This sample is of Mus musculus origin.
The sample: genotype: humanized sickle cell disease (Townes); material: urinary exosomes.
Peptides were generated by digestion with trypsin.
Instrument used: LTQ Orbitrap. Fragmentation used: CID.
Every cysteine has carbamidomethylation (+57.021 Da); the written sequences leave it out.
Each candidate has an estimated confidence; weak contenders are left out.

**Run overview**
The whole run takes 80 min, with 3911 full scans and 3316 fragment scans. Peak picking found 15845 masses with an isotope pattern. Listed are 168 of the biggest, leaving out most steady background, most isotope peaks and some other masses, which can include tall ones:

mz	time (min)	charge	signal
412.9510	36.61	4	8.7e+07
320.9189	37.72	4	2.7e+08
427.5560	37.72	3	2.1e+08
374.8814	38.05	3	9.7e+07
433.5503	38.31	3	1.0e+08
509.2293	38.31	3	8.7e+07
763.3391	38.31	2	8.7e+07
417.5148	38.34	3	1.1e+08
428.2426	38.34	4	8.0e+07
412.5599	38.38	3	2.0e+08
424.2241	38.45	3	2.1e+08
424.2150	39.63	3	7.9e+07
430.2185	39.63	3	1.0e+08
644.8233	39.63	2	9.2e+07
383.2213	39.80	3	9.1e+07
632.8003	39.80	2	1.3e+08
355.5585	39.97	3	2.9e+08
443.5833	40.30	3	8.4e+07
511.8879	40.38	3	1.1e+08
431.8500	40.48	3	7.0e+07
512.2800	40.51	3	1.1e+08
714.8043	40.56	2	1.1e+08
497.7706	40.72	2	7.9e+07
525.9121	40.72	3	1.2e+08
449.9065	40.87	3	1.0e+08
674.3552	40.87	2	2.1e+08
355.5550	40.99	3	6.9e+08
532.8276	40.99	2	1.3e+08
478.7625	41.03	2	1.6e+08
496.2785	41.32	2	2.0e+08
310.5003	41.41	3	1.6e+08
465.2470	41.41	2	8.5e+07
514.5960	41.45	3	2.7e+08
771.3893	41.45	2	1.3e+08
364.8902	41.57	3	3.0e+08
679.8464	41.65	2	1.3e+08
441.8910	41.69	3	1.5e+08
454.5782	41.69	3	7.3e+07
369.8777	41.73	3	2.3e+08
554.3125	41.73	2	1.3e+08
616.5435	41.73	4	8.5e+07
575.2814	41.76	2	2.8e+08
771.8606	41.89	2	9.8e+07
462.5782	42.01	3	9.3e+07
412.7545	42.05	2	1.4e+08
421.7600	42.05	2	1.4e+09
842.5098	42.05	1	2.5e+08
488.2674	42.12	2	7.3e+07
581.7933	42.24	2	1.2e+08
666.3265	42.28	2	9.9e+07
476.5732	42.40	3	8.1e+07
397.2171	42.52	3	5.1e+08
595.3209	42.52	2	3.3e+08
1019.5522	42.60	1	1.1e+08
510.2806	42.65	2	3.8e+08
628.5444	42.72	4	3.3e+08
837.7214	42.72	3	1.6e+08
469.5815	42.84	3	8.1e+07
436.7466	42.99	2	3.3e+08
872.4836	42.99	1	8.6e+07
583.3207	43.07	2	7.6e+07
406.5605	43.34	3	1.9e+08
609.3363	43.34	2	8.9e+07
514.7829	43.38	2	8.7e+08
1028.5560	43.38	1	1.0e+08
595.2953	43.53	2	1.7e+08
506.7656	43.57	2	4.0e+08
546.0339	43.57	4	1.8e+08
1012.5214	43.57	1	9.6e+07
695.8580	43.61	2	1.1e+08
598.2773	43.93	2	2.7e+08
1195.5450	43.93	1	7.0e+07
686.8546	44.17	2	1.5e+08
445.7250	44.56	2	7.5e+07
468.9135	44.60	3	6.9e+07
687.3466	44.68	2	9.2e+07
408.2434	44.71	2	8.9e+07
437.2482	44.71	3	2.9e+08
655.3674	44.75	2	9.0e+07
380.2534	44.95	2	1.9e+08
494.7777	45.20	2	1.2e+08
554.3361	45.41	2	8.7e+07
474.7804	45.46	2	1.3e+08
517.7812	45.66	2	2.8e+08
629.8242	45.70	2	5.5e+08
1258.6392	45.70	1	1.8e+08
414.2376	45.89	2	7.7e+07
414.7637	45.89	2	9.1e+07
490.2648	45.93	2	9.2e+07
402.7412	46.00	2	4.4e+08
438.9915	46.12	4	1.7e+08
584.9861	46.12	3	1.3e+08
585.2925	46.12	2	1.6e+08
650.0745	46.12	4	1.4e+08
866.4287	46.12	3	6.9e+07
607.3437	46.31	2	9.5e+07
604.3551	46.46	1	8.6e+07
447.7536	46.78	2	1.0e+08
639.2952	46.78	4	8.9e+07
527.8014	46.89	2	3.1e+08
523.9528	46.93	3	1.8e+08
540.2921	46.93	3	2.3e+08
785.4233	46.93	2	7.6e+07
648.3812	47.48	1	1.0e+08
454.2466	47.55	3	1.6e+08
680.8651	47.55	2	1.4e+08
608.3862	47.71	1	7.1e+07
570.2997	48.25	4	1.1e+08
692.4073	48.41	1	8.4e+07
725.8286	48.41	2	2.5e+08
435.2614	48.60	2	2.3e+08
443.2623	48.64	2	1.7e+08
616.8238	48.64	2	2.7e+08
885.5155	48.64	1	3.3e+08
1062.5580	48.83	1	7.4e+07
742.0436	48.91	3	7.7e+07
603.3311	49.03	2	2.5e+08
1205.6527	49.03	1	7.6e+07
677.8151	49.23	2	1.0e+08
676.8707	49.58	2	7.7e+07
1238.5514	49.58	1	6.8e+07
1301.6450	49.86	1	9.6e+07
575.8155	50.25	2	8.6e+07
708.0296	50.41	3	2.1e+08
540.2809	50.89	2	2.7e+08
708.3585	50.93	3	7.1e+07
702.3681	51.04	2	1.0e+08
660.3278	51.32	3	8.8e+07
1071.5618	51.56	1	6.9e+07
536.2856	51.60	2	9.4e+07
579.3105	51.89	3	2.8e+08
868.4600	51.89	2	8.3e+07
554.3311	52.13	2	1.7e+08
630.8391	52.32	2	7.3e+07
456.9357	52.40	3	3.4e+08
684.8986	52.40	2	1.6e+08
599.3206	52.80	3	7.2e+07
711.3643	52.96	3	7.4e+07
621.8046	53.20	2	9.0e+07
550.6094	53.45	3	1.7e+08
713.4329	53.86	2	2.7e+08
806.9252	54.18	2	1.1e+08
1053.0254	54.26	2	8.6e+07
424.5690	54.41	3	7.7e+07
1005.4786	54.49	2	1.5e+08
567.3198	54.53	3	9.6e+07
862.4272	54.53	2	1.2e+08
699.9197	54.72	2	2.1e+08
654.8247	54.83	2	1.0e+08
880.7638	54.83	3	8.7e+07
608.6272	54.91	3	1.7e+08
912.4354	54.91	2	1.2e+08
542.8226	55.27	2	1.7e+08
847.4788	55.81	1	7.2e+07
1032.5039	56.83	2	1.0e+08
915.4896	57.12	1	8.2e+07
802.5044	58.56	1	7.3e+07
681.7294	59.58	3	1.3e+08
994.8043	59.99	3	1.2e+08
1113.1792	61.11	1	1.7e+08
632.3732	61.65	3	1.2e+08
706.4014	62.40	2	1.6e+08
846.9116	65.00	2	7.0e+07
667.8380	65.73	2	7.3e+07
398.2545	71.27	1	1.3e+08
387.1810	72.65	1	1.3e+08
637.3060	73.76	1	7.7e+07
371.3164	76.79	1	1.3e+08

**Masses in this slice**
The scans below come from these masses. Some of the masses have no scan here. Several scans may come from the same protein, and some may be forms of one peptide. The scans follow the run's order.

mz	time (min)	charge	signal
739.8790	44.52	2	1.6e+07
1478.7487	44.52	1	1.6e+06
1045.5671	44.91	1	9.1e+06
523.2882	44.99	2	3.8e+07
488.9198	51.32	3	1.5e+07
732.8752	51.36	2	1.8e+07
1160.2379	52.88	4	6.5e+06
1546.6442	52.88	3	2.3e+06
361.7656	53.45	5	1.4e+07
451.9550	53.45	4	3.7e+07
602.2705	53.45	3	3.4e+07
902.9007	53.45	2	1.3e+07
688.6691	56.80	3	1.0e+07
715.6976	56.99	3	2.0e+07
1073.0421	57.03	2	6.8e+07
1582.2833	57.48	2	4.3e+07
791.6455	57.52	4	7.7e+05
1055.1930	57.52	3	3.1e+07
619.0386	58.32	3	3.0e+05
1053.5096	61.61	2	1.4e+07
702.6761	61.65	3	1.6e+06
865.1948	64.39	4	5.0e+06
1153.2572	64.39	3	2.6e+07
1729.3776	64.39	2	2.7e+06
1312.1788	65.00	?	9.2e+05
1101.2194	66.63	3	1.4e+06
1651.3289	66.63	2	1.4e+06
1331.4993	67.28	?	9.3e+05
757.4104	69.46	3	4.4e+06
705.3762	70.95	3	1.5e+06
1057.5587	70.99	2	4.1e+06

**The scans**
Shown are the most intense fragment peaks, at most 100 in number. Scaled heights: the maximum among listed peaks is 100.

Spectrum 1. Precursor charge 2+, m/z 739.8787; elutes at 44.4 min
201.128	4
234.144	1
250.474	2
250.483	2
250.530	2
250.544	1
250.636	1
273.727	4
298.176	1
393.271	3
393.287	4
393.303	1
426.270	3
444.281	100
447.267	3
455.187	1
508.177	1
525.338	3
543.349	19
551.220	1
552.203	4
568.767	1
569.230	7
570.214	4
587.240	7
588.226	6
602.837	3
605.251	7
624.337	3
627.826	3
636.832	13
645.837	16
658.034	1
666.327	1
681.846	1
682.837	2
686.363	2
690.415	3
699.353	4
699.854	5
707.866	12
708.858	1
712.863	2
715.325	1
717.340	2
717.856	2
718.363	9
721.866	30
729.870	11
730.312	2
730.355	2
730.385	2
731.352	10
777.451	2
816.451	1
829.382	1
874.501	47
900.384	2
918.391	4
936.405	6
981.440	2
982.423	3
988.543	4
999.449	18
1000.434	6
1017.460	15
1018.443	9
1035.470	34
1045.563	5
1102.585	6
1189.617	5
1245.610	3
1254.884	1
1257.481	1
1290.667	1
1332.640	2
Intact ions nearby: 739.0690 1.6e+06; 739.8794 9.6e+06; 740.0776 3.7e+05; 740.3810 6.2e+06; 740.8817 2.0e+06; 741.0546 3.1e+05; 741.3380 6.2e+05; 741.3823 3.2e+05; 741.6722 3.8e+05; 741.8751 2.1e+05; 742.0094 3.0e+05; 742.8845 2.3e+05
Annotation:
ion	m/z
y2 +SK	234.144
y4 +PL	444.281
y5 +V	543.349
y6 +F	690.415
y7 +S	777.451
y8 +P	874.501
y9 +N	988.543
y10 +G	1045.563
y11 +G	1102.585
y12 +S	1189.617
y13 +T	1290.667
y13++	645.837
b7	605.251
b10 +PSF	936.405
b11 +V	1035.470
b13 +PL	1245.610
b14 +S	1332.640
y4-H2O	426.270
y5-H2O	525.338
y13-H2O++	636.832
b7-H2O	587.240
b7-NH3	588.226
b10-H2O	918.391
b11-H2O	1017.460
b11-NH3	1018.443
PLS internal	298.176
Top candidate: TSTSGGNPSFVPLSK
Probability: 99%
From: Napsin-A (Napsa, O09043)

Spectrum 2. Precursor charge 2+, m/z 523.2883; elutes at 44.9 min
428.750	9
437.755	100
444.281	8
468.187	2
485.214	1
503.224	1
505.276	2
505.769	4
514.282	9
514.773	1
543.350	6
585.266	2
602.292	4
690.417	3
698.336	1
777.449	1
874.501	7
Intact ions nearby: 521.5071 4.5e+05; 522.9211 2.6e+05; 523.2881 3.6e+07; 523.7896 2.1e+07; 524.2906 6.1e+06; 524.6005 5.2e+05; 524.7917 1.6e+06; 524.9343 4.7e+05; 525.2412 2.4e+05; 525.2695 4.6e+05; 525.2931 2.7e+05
Annotation: no ion series assigned
Top candidate: no peptide assigned

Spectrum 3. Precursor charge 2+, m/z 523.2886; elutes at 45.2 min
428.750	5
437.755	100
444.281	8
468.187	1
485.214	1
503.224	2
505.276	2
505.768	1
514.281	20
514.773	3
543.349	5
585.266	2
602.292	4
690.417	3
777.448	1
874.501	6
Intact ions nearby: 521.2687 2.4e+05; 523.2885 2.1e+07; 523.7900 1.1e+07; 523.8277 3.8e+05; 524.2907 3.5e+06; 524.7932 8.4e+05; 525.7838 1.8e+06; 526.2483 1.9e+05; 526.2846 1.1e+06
Relative to scan 1, the neutral mass is about 433.18 Da lighter. Recurring here: that scan's y4, y5, y6, y7 and y8. Shifted by that mass: that scan's b10 to 503.224 (b5 here), b11 to 602.292 (b6 here).
Annotation:
ion	m/z
y4	444.281
y5 +V	543.349
y6 +F	690.417
y7 +S	777.448
y8 +P	874.501
y8++	437.755
b5	503.224
b6 +V	602.292
y8-H2O++	428.750
b5-H2O	485.214
b6-NH3	585.266
prec-H2O++	514.281
prec-NH3++	514.773
Top candidate: GNPSFVPLSK
Probability: 99%
From: Napsin-A (Napsa, O09043)

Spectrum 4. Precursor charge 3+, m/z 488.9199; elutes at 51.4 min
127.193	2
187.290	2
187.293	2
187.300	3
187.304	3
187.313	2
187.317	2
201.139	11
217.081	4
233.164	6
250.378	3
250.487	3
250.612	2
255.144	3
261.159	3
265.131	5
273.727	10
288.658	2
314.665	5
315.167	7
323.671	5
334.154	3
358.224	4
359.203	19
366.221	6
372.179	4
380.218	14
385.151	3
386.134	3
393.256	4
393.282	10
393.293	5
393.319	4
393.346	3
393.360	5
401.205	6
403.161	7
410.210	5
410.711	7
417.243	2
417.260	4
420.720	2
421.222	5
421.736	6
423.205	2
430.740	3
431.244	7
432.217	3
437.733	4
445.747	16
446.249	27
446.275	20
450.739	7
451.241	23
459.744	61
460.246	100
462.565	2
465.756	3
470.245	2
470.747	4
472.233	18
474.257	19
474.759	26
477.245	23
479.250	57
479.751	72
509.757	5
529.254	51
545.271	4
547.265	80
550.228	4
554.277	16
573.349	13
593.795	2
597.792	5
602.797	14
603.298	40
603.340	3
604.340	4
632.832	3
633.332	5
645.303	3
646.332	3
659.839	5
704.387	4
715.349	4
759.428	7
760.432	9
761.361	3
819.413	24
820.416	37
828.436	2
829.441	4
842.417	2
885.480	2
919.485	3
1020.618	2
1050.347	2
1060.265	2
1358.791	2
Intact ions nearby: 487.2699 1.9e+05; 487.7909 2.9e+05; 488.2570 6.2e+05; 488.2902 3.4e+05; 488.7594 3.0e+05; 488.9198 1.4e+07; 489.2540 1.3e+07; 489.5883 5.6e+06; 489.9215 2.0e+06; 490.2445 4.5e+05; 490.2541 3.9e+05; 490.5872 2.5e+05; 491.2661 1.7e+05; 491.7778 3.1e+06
Annotation:
ion	m/z
y3 +SPR	359.203
y5 +GM	547.265
y6 +V	646.332
y6++	323.671
y7 +D	761.361
b3 +RLF	417.260
b4 +W	603.340
b5 +T	704.387
b6 +D	819.413
b6++	410.210
b7++ +V	459.744
y2-NH3	255.144
y4-H2O	472.233
y5-H2O	529.254
y5-H2O++	265.131
y6-H2O++	314.665
y7-H2O++	372.179
b6-H2O++	401.205
b7-H2O++	450.739
b8-H2O++	479.250
TD internal	217.081
LF-CO internal	233.164
LF internal	261.159
FW internal	334.154
WTD-H2O internal	385.151
WTD internal	403.161
FWTD internal	550.228
Top candidate: RLFWTDVGMSPR
Probability: 98%
From: Pro-epidermal growth factor (Egf, P01132)

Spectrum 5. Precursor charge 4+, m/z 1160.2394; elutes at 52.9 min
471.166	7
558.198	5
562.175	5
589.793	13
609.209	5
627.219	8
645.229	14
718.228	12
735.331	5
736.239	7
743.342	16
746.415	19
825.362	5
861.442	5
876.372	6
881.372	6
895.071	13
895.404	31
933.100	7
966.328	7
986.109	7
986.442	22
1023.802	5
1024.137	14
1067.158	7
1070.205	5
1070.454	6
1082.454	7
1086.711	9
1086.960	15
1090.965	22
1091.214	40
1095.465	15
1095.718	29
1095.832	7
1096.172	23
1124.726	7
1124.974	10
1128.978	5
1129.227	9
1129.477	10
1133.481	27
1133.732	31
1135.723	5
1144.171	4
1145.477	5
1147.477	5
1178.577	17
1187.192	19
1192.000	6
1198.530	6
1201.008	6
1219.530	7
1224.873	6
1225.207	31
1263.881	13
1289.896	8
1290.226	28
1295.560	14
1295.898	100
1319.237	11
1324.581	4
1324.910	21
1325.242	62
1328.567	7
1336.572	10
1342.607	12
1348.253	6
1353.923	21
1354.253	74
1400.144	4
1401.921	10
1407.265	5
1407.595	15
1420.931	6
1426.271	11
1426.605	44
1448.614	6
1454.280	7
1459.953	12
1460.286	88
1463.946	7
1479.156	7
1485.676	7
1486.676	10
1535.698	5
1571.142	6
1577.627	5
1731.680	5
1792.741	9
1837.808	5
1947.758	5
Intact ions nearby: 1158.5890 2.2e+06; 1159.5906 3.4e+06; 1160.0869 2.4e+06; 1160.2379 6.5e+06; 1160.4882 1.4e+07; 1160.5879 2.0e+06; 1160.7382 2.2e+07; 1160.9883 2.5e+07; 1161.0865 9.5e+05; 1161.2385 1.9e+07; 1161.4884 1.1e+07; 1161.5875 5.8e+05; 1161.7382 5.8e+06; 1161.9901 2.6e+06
Annotation:
ion	m/z
y6	746.415
y7 +D	861.442
y10 +PGY	1178.577
y10++	589.793
y12 +CF	1485.676
y12++	743.342
y22+++	895.071
y24+++ +CL	986.109
y25+++ +I	1023.802
y31+++	1224.873
y33+++ +PD	1295.560
y34+++ +S	1324.581
b9	966.328
b5-H2O	562.175
b7-H2O	736.239
b22-H2O++	1201.008
y22+++ M+1	895.404
y24+++ M+1	986.442
y25+++ M+1	1024.137
y12 M+1	1486.676
Top candidate: TCTGCSSPDNGGCSQICLPLRPGSWECDCFPGYDLQSDRK
Probability: 90%
From: Pro-epidermal growth factor (Egf, P01132)

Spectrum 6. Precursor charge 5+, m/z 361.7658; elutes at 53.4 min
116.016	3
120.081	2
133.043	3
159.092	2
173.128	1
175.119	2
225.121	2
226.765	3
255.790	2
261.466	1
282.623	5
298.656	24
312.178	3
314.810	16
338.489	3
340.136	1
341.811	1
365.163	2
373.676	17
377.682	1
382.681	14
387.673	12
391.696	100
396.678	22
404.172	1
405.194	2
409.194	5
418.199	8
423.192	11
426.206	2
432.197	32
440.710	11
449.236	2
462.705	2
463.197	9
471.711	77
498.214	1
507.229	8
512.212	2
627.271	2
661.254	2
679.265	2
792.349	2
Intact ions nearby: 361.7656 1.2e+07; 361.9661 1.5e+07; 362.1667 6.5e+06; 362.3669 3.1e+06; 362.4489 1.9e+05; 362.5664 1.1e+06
Annotation:
ion	m/z
y1 +R	175.119
y2 +H	312.178
y3 +H	449.236
y3++	225.121
y4++ +F	298.656
y5++ +W	391.696
y5+++	261.466
y6++ +C	471.711
y6+++	314.810
y7++ +A	507.229
y7+++	338.489
y9+++ +SL	405.194
b5	679.265
b5++	340.136
b6 +L	792.349
b6++	396.678
b7++ +A	432.197
b8++ +C	512.212
y6-NH3++	463.197
b5-H2O	661.254
b6-H2O++	387.673
b7-H2O++	423.192
a1	133.043
F immonium	120.081
W immonium	159.092
Top candidate: CHFFSLACWFHHR
Probability: 99%
From: Napsin-A (Napsa, O09043)

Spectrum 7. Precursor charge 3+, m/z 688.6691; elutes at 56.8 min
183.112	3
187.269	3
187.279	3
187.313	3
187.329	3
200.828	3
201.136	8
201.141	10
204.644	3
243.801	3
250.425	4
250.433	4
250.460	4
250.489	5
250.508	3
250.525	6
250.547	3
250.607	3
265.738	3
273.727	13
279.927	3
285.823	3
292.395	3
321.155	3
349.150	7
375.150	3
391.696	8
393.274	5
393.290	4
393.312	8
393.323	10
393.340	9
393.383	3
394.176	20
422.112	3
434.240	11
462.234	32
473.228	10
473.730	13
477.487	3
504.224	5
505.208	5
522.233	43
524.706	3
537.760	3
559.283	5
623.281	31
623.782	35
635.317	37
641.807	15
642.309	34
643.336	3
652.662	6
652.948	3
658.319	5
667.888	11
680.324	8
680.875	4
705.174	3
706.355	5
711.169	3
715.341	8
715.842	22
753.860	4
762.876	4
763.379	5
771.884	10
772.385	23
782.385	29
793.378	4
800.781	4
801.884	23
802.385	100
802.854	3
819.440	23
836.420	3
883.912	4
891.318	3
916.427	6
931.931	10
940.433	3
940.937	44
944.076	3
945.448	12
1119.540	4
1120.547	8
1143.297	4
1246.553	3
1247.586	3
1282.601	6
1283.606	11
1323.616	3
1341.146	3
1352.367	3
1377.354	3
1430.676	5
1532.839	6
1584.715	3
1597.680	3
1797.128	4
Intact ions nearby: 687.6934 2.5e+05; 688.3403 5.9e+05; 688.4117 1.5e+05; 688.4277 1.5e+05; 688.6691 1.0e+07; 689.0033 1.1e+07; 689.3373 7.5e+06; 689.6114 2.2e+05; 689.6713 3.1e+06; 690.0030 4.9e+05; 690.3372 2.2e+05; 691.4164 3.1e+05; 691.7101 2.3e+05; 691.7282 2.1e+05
Annotation:
ion	m/z
y3 +CSK	394.176
y4 +Q	522.233
y5 +I	635.317
y6 +F	782.385
y6++	391.696
y7 +Y	945.448
y7++	473.228
y10++ +N[Deamidated]GQ	623.281
y13++ +PFL	801.884
y16++ +GGY	940.433
b5	462.234
b6 +P	559.283
b7 +F	706.355
b8 +L	819.440
b11 +N[Deamidated]GQ	1119.540
b12 +Y	1282.601
y4-H2O	504.224
y4-NH3	505.208
y13-NH3++	793.378
y16-NH3++	931.931
a5	434.240
GQY internal	349.150
PFLN[Deamidated]GQ internal	658.319
y10++ M+1	623.782
Top candidate: AIGGYPFLN[Deamidated]GQYFIQCSK
Probability: 90%
Alternatives: AIGGYPFLNGQ[Deamidated]YFIQCSK [10%]
From: Napsin-A (Napsa, O09043)

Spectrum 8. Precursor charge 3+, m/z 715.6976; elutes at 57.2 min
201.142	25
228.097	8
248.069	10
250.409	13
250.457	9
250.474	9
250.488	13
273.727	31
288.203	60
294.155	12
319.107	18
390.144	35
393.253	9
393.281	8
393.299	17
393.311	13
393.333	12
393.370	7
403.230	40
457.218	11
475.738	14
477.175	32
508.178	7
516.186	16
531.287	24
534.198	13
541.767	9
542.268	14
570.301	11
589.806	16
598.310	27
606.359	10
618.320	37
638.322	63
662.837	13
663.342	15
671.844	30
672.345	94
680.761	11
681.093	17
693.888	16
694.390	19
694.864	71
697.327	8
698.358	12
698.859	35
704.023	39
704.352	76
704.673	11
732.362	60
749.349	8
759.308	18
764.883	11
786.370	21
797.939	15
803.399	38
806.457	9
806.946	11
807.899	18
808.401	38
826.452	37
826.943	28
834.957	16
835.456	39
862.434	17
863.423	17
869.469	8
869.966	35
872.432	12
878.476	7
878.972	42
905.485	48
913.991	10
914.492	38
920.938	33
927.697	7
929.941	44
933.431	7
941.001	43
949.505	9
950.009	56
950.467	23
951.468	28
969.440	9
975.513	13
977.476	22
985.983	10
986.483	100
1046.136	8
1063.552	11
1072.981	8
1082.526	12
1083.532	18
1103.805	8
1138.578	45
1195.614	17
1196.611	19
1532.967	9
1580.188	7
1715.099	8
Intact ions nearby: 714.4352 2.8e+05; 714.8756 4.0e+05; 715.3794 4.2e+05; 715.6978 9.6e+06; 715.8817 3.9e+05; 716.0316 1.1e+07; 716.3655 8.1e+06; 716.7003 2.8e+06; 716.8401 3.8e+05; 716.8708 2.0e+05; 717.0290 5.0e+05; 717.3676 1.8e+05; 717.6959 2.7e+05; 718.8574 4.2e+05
Annotation:
ion	m/z
y2 +IR	288.203
y3 +D	403.230
y4 +Q	531.287
y5 +S	618.320
y6 +N	732.362
y7 +A	803.399
y8 +F	950.467
y8++	475.738
y9 +L	1063.552
y12++ +PLL	693.888
y15++ +GPQ	834.957
y16++ +S	878.476
y17++ +A	913.991
y18++ +A	949.505
b2 +SC	248.069
b3 +A	319.107
b4 +A	390.144
b5 +S	477.175
b6 +G	534.198
b8 +PQ	759.308
b10 +PL	969.440
b11 +L	1082.526
b12 +L	1195.614
y7-NH3	786.370
y14-NH3++	797.939
y16-H2O++	869.469
y16-NH3++	869.966
y17-NH3++	905.485
y18-NH3++	941.001
b6-H2O	516.186
y12++ M+1	694.390
b12 M+1	1196.611
Top candidate: SCAASGPQPLLLFANSQDIR
Probability: 99%
From: Pro-epidermal growth factor (Egf, P01132)

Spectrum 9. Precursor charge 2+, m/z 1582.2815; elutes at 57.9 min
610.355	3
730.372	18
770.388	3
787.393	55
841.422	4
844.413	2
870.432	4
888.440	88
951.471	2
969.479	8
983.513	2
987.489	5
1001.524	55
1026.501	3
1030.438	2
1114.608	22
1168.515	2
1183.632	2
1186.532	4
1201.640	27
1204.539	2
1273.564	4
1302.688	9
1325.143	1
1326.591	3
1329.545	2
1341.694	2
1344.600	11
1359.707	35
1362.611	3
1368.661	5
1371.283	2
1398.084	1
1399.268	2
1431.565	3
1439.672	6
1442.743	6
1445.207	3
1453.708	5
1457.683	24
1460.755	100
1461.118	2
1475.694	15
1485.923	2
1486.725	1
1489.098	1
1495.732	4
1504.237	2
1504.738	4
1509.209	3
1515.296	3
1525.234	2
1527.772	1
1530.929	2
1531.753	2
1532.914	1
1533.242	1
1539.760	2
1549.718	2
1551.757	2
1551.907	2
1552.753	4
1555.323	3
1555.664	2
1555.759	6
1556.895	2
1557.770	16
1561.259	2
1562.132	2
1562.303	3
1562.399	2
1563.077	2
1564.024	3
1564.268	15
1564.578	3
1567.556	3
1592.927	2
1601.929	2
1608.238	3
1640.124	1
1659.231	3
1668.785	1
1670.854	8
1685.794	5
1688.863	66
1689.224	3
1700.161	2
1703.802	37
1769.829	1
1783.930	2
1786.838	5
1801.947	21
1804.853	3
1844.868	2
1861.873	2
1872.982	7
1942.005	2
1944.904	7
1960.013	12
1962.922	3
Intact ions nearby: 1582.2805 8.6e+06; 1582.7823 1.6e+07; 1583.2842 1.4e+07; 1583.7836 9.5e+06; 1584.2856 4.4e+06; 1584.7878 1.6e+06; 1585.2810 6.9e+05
Annotation:
ion	m/z
y6	730.372
y7 +G	787.393
y8 +T	888.440
y9 +I	1001.524
y10 +L	1114.608
y11 +S	1201.640
y12 +T	1302.688
y13 +G	1359.707
y14 +T	1460.755
y16 +LD	1688.863
y17 +I	1801.947
y18 +A	1872.982
y19 +S	1960.013
y25++	1325.143
y26++ +S	1368.661
y28++ +GL	1453.708
y29++ +T	1504.237
b10	987.489
b12 +GC	1204.539
b14 +SA	1362.611
b15 +I	1475.694
b17 +LD	1703.802
b18 +T	1804.853
b19 +G	1861.873
b20 +T	1962.922
y8-H2O	870.432
y9-H2O	983.513
y11-H2O	1183.632
y13-H2O	1341.694
y14-H2O	1442.743
y15-H2O	1557.770
y16-H2O	1670.854
y17-H2O	1783.930
y19-H2O	1942.005
y28-NH3++	1445.207
y29-NH3++	1495.732
b7-H2O	610.355
b8-H2O	770.388
b9-H2O	841.422
b10-H2O	969.479
b11-H2O	1026.501
b12-H2O	1186.532
b13-H2O	1273.564
b14-H2O	1344.600
b15-H2O	1457.683
b17-H2O	1685.794
b18-H2O	1786.838
b20-H2O	1944.904
y29++ M+1	1504.738
Top candidate: VGTGLSLCAQGCSAILDTGTSLITGPSEEIR
Probability: 99%
From: Napsin-A (Napsa, O09043)

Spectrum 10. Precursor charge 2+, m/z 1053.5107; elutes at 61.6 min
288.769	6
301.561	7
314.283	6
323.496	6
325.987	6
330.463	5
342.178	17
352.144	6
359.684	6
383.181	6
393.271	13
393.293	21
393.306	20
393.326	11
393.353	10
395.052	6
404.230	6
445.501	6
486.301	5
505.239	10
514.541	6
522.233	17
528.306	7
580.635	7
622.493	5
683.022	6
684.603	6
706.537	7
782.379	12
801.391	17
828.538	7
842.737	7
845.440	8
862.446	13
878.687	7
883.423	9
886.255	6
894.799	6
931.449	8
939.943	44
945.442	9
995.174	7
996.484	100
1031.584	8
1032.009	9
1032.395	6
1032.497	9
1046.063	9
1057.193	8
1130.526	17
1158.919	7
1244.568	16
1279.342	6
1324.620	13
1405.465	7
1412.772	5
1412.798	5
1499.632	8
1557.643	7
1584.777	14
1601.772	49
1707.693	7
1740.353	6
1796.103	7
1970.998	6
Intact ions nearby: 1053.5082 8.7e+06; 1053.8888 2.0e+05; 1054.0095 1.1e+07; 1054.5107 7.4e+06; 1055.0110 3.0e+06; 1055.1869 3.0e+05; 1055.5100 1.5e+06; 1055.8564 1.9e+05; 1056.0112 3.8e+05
Compared with scan 7, the neutral mass is about 42.02 Da heavier. Recurring here: that scan's y4, y6 and y7. Shifted by that mass: scan 7's b12 to 1324.620.
Annotation:
ion	m/z
y4	522.233
y6 +FI	782.379
y7 +Y	945.442
y9 +GQ	1130.526
y10 +N	1244.568
y13 +PFL	1601.772
y13++	801.391
y16++ +GGY	939.943
y17++ +I	996.484
b4	342.178
b5 +Y	505.239
b8 +PFL	862.446
b12	1324.620
b14 +FI	1584.777
Top candidate: [Carbamyl]-AIGGYPFLNGQYFIQCSK
Probability: 85%
From: Napsin-A (Napsa, O09043)

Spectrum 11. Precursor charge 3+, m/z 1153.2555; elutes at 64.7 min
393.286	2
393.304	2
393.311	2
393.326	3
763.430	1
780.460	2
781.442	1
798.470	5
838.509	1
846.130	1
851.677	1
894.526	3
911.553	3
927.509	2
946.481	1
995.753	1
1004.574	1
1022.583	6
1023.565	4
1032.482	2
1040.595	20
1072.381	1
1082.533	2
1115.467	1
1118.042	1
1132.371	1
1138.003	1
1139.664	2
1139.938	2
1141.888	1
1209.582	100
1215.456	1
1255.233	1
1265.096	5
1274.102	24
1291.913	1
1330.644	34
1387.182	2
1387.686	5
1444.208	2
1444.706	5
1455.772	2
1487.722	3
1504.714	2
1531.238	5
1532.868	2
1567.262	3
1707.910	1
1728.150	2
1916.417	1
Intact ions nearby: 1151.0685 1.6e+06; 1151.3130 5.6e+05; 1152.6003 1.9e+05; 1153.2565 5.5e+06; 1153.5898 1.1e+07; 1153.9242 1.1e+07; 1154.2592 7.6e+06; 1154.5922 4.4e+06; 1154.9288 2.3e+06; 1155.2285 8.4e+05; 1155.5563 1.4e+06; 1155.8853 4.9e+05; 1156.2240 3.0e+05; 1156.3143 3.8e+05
Annotation:
ion	m/z
y16++	1032.482
y20++	1209.582
y21++ +E	1274.102
y22++ +L	1330.644
y23++ +L	1387.182
y24++ +N	1444.208
y25++ +S	1487.722
y26++ +S	1531.238
y28+++ +IA	1082.533
b8	798.470
b9 +L	911.553
b10 +E	1040.595
y21-H2O++	1265.096
b8-H2O	780.460
b8-NH3	781.442
b9-NH3	894.526
b10-H2O	1022.583
b10-NH3	1023.565
y23++ M+1	1387.686
y24++ M+1	1444.706
Top candidate: VLIASSNLLEPSGITIDYLTDTLYWCDTKR
Probability: 90%
From: Pro-epidermal growth factor (Egf, P01132)

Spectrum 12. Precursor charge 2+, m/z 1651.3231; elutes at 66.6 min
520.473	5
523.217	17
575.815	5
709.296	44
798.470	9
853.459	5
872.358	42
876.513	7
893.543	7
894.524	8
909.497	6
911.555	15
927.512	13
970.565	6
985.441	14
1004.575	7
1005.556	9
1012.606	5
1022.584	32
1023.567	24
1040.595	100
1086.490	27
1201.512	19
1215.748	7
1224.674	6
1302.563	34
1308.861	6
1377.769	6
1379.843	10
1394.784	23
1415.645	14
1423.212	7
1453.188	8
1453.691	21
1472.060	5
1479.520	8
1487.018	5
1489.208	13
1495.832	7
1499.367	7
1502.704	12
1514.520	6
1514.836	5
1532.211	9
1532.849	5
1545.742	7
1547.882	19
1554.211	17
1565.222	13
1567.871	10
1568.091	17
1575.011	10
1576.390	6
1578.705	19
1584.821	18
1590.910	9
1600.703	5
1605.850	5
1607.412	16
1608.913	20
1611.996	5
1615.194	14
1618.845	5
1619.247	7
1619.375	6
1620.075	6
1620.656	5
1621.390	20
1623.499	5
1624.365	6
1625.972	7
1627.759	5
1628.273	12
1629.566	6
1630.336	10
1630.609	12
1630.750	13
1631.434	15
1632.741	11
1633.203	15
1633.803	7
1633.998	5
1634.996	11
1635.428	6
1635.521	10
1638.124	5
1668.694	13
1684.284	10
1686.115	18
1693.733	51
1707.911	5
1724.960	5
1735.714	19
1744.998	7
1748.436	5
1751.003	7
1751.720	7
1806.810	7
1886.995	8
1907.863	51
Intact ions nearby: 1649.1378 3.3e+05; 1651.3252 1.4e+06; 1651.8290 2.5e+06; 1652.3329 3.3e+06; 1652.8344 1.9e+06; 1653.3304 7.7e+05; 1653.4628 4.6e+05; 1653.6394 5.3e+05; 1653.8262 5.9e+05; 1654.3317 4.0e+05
Relative to scan 11, the neutral mass is about 156.11 Da lighter. Recurring here: that scan's b8, b9 and b10. Moved by the same mass, divided by the ion's charge: scan 11's y26++ to 1453.188 (y25++ here).
Annotation:
ion	m/z
y4	523.217
y5 +W	709.296
y6 +Y	872.358
y7 +L	985.441
y8 +T	1086.490
y9 +D	1201.512
y10 +T	1302.563
y11 +L	1415.645
y12 +Y	1578.705
y13 +D	1693.733
y14 +I	1806.810
y15 +T	1907.863
y25++	1453.188
b8	798.470
b9 +L	911.555
b10 +E	1040.595
b12 +PS	1224.674
b14 +GI	1394.784
b15 +T	1495.832
b16 +I	1608.913
b18 +DY	1886.995
b9-H2O	893.543
b9-NH3	894.524
b10-H2O	1022.584
b10-NH3	1023.567
b14-NH3	1377.769
b16-H2O	1590.910
a10	1012.606
y25++ M+1	1453.691
Top candidate: VLIASSNLLEPSGITIDYLTDTLYWCDTK
Probability: 90%
From: Pro-epidermal growth factor (Egf, P01132)

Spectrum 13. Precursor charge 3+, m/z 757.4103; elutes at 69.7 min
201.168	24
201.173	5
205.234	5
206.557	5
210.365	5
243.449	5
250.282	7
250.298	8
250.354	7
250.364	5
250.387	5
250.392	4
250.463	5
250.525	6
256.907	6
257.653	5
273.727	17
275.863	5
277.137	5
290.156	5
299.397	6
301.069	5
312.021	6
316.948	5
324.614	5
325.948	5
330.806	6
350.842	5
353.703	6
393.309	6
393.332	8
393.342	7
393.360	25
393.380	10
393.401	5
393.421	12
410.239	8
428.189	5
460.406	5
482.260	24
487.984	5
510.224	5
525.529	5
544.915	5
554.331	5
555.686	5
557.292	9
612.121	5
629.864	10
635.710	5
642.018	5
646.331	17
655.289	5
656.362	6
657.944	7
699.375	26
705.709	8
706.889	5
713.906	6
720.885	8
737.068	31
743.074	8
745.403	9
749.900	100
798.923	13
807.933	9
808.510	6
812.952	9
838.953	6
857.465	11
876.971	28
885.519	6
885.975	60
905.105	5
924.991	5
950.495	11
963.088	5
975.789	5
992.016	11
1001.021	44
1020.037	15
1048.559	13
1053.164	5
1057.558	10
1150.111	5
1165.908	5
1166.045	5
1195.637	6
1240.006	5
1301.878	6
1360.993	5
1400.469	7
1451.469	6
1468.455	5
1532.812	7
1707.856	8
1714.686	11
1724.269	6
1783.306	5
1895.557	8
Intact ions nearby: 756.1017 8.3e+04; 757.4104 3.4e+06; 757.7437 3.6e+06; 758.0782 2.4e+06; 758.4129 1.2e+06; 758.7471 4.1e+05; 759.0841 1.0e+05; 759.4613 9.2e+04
Annotation:
ion	m/z
y14++	807.933
y15++ +V	857.465
y16++ +G	885.975
y17++ +E	950.495
y18++ +T	1001.021
y19++ +I	1057.558
b5	557.292
b6 +V	656.362
b19++	1048.559
y14-H2O++	798.923
y16-H2O++	876.971
y18-H2O++	992.016
b4-H2O	482.260
Top candidate: [Carbamyl]-LITEGVDTLEGLALDWIGRR
Probability: 40%
From: Pro-epidermal growth factor (Egf, P01132), if the peptide is right

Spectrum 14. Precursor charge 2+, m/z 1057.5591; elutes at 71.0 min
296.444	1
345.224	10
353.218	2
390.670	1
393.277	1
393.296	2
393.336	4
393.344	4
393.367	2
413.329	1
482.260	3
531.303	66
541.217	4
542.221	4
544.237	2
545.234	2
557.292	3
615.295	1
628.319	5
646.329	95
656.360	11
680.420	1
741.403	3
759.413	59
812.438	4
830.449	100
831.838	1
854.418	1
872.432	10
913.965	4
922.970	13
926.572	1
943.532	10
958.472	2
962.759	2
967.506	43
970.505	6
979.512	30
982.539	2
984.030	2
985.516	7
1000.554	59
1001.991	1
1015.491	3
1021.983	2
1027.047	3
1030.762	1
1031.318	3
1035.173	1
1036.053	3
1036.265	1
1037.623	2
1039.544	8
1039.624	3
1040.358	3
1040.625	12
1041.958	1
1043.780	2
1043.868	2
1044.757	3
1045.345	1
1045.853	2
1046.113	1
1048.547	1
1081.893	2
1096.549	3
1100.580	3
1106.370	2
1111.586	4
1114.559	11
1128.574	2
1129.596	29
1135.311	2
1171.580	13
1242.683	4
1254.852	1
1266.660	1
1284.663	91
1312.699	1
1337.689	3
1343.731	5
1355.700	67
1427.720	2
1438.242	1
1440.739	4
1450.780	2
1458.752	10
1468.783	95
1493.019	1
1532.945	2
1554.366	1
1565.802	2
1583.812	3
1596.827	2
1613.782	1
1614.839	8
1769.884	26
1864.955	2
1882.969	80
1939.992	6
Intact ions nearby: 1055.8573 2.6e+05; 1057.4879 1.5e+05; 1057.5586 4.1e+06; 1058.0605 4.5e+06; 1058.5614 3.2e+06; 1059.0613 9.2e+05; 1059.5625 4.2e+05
Annotation:
ion	m/z
y3 +IGR	345.224
y4 +W	531.303
y5 +D	646.329
y6 +L	759.413
y7 +A	830.449
y8 +L	943.532
y9 +G	1000.554
y10 +E	1129.596
y11 +L	1242.683
y12 +T	1343.731
y13 +D	1458.752
y15 +GV	1614.839
y17++ +TE	922.970
y18++ +I	979.512
b5	557.292
b6 +V	656.360
b8 +DT	872.432
b9 +L	985.516
b10 +E	1114.559
b11 +G	1171.580
b12 +L	1284.663
b13 +A	1355.700
b14 +L	1468.783
b15 +D	1583.812
b16 +W	1769.884
b17 +I	1882.969
b18 +G	1939.992
y5-H2O	628.319
y6-H2O	741.403
y7-H2O	812.438
y9-H2O	982.539
y10-H2O	1111.586
y13-H2O	1440.739
y15-H2O	1596.827
y17-H2O++	913.965
y18-H2O++	970.505
b3-H2O	353.218
b4-H2O	482.260
b8-H2O	854.418
b9-H2O	967.506
b10-H2O	1096.549
b12-H2O	1266.660
b13-H2O	1337.689
b14-H2O	1450.780
b15-H2O	1565.802
b17-H2O	1864.955
prec-H2O++	1048.547
Top candidate: [Carbamyl]-LITEGVDTLEGLALDWIGR
Probability: 90%
From: Pro-epidermal growth factor (Egf, P01132)

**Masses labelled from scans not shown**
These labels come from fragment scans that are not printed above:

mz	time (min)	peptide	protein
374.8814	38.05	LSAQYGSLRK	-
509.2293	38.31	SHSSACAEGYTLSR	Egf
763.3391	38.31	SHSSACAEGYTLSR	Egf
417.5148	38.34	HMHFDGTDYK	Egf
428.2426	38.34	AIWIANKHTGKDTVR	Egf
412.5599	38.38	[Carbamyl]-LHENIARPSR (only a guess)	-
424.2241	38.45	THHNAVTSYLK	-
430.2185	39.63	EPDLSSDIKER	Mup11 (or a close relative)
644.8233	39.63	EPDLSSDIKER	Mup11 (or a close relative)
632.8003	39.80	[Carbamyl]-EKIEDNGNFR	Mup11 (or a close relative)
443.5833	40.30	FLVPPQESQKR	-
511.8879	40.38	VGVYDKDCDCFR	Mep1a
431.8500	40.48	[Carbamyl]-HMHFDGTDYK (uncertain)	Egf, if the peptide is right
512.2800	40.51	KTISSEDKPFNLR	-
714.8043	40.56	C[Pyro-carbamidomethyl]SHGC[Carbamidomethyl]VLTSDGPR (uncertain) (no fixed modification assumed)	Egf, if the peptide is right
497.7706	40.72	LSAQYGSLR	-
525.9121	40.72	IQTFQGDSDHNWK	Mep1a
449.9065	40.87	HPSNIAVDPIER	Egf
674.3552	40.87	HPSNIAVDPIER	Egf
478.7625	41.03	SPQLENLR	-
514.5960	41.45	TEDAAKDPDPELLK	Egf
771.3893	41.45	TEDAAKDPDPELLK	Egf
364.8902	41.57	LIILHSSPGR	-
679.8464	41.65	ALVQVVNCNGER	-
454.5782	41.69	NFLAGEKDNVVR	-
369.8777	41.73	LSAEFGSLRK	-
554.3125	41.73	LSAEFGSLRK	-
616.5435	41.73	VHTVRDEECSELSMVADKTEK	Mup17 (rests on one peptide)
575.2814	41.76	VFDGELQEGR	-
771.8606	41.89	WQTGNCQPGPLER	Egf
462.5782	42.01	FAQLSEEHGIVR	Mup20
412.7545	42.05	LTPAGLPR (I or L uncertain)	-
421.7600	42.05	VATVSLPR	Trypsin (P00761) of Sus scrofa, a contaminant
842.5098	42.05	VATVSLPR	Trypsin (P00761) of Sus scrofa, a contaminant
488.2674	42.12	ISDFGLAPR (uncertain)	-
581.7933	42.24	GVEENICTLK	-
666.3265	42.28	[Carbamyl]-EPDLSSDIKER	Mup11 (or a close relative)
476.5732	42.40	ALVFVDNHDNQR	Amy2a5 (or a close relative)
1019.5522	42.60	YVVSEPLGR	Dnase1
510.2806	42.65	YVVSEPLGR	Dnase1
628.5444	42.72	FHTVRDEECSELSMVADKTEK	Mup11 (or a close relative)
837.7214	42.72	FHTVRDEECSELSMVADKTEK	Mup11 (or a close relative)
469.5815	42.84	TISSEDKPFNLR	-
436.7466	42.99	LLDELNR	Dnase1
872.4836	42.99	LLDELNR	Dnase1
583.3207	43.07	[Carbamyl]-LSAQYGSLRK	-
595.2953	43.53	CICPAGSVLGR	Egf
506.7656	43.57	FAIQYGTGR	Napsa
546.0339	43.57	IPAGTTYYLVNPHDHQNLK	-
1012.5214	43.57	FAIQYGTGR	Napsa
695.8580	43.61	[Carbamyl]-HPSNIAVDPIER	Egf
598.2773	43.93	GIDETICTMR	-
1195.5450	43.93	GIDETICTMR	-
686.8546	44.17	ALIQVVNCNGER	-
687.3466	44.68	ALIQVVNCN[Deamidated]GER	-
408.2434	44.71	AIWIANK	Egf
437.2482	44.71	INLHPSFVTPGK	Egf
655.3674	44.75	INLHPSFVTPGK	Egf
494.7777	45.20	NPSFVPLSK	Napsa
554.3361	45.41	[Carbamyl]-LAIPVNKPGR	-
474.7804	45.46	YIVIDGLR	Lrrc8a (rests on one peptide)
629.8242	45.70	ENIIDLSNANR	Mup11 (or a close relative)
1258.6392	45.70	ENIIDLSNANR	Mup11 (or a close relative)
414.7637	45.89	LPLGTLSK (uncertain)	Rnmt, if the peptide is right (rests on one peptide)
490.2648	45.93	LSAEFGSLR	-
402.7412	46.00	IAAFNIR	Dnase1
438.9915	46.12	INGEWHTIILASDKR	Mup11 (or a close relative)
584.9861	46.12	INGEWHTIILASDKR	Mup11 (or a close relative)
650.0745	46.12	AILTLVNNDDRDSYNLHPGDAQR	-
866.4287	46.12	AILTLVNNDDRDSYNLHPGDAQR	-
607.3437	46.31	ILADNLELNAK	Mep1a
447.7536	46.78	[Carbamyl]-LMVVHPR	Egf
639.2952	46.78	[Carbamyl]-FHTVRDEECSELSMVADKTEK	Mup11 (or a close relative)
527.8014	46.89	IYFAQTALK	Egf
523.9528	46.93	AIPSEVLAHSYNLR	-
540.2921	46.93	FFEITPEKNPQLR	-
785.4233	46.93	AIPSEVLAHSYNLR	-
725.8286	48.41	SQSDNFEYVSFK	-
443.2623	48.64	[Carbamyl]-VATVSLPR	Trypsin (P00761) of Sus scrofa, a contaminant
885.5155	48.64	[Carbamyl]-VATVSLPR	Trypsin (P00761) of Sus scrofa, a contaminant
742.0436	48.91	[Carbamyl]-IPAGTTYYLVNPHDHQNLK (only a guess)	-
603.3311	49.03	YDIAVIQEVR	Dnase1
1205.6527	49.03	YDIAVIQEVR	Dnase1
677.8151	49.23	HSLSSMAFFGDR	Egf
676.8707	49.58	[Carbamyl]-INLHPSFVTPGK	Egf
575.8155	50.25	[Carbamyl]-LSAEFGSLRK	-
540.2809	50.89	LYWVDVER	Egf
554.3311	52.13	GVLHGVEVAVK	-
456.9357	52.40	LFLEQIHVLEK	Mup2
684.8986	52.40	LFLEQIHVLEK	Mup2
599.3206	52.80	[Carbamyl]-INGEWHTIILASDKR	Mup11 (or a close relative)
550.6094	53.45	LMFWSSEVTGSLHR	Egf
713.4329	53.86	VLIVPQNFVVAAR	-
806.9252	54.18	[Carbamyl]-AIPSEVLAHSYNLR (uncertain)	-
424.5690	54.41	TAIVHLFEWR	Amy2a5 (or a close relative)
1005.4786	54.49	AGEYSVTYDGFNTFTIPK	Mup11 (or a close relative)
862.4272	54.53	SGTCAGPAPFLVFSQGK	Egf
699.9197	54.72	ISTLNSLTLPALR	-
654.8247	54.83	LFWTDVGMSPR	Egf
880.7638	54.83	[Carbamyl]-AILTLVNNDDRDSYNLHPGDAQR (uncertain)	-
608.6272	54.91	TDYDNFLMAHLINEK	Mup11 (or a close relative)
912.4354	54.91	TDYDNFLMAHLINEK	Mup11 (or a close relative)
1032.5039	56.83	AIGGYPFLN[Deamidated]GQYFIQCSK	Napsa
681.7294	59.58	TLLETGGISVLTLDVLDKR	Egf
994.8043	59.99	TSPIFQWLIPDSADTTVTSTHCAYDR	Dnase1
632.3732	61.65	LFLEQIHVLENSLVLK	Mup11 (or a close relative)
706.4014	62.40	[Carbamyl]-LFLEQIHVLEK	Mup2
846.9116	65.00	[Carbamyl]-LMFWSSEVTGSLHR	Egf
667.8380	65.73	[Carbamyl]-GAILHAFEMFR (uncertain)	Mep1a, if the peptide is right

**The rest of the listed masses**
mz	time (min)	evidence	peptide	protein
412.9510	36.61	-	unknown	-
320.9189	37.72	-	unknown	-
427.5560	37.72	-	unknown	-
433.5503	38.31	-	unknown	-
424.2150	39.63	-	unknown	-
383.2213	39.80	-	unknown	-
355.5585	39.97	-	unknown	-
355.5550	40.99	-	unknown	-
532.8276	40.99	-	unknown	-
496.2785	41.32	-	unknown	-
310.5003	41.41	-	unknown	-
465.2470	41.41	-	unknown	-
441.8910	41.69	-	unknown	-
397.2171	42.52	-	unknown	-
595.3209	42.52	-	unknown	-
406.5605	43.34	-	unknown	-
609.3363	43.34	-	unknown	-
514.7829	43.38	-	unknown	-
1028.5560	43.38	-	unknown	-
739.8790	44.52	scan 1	TSTSGGNPSFVPLSK	Napsa
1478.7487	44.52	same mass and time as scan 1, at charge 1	TSTSGGNPSFVPLSK	Napsa
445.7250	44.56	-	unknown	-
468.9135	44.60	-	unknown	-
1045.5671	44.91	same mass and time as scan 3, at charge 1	GNPSFVPLSK	Napsa
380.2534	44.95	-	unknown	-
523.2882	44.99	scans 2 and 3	GNPSFVPLSK	Napsa
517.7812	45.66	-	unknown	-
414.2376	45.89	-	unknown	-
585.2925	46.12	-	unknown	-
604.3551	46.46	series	likely an ethoxylated polymer, one of a series with steps of C2H4O	-
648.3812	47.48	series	likely an ethoxylated polymer, one of a series with steps of C2H4O	-
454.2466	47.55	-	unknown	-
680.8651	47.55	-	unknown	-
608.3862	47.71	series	likely an ethoxylated polymer, one of a series with steps of C2H4O	-
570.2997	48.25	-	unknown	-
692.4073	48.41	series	likely an ethoxylated polymer, one of a series with steps of C2H4O	-
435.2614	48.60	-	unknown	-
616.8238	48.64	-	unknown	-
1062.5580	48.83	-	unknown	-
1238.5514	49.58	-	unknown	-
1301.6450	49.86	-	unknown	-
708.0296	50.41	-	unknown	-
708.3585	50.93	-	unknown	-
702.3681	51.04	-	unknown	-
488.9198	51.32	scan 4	RLFWTDVGMSPR	Egf
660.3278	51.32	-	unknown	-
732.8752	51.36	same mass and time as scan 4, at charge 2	RLFWTDVGMSPR	Egf
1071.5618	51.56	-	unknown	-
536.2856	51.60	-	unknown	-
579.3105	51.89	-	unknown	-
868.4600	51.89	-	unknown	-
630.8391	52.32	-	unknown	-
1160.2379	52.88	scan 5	TCTGCSSPDNGGCSQICLPLRPGSWECDCFPGYDLQSDRK	Egf
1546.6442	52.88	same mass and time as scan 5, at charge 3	TCTGCSSPDNGGCSQICLPLRPGSWECDCFPGYDLQSDRK	Egf
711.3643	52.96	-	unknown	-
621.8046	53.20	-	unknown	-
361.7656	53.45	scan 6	CHFFSLACWFHHR	Napsa
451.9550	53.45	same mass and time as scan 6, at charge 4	CHFFSLACWFHHR	Napsa
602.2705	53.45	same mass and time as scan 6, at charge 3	CHFFSLACWFHHR	Napsa
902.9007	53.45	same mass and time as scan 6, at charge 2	CHFFSLACWFHHR	Napsa
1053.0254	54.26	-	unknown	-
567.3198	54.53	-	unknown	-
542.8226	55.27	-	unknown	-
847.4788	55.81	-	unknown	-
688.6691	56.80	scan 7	AIGGYPFLN[Deamidated]GQYFIQCSK (site uncertain)	Napsa
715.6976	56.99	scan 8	SCAASGPQPLLLFANSQDIR	Egf
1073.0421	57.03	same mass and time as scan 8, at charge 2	SCAASGPQPLLLFANSQDIR	Egf
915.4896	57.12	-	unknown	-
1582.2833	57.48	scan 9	VGTGLSLCAQGCSAILDTGTSLITGPSEEIR	Napsa
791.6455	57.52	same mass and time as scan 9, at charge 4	VGTGLSLCAQGCSAILDTGTSLITGPSEEIR	Napsa
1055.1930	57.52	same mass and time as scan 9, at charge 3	VGTGLSLCAQGCSAILDTGTSLITGPSEEIR	Napsa
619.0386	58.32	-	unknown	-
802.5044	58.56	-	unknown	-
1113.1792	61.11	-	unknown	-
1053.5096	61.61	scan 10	[Carbamyl]-AIGGYPFLNGQYFIQCSK	Napsa
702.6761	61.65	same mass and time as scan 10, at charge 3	[Carbamyl]-AIGGYPFLNGQYFIQCSK	Napsa
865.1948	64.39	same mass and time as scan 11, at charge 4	VLIASSNLLEPSGITIDYLTDTLYWCDTKR	Egf
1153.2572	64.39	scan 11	VLIASSNLLEPSGITIDYLTDTLYWCDTKR	Egf
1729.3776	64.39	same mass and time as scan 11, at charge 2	VLIASSNLLEPSGITIDYLTDTLYWCDTKR	Egf
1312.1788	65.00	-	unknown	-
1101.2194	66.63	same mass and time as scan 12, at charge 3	VLIASSNLLEPSGITIDYLTDTLYWCDTK	Egf
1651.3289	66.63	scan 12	VLIASSNLLEPSGITIDYLTDTLYWCDTK	Egf
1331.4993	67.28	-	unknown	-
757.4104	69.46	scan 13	[Carbamyl]-LITEGVDTLEGLALDWIGRR (only a guess)	Egf, if the peptide is right
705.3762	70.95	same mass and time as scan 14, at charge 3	[Carbamyl]-LITEGVDTLEGLALDWIGR	Egf
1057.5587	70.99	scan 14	[Carbamyl]-LITEGVDTLEGLALDWIGR	Egf
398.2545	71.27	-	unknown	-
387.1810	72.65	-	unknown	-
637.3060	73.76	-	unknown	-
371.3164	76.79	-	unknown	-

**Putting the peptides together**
- Scans 1, 3, 6, 7, 9 and 10: 5 peptides of Napsin-A (Napsa, O09043). These scans cover residues 53-67, 104-116, 262-292 and 297-314 of its 419 residues.
- Scans 4, 5, 8, 11, 12 and 14: 6 peptides of Pro-epidermal growth factor (Egf, P01132). These scans cover residues 441-500, 555-573, 617-628 and 640-669 of its 1217 residues. Scan 13 may belong here too.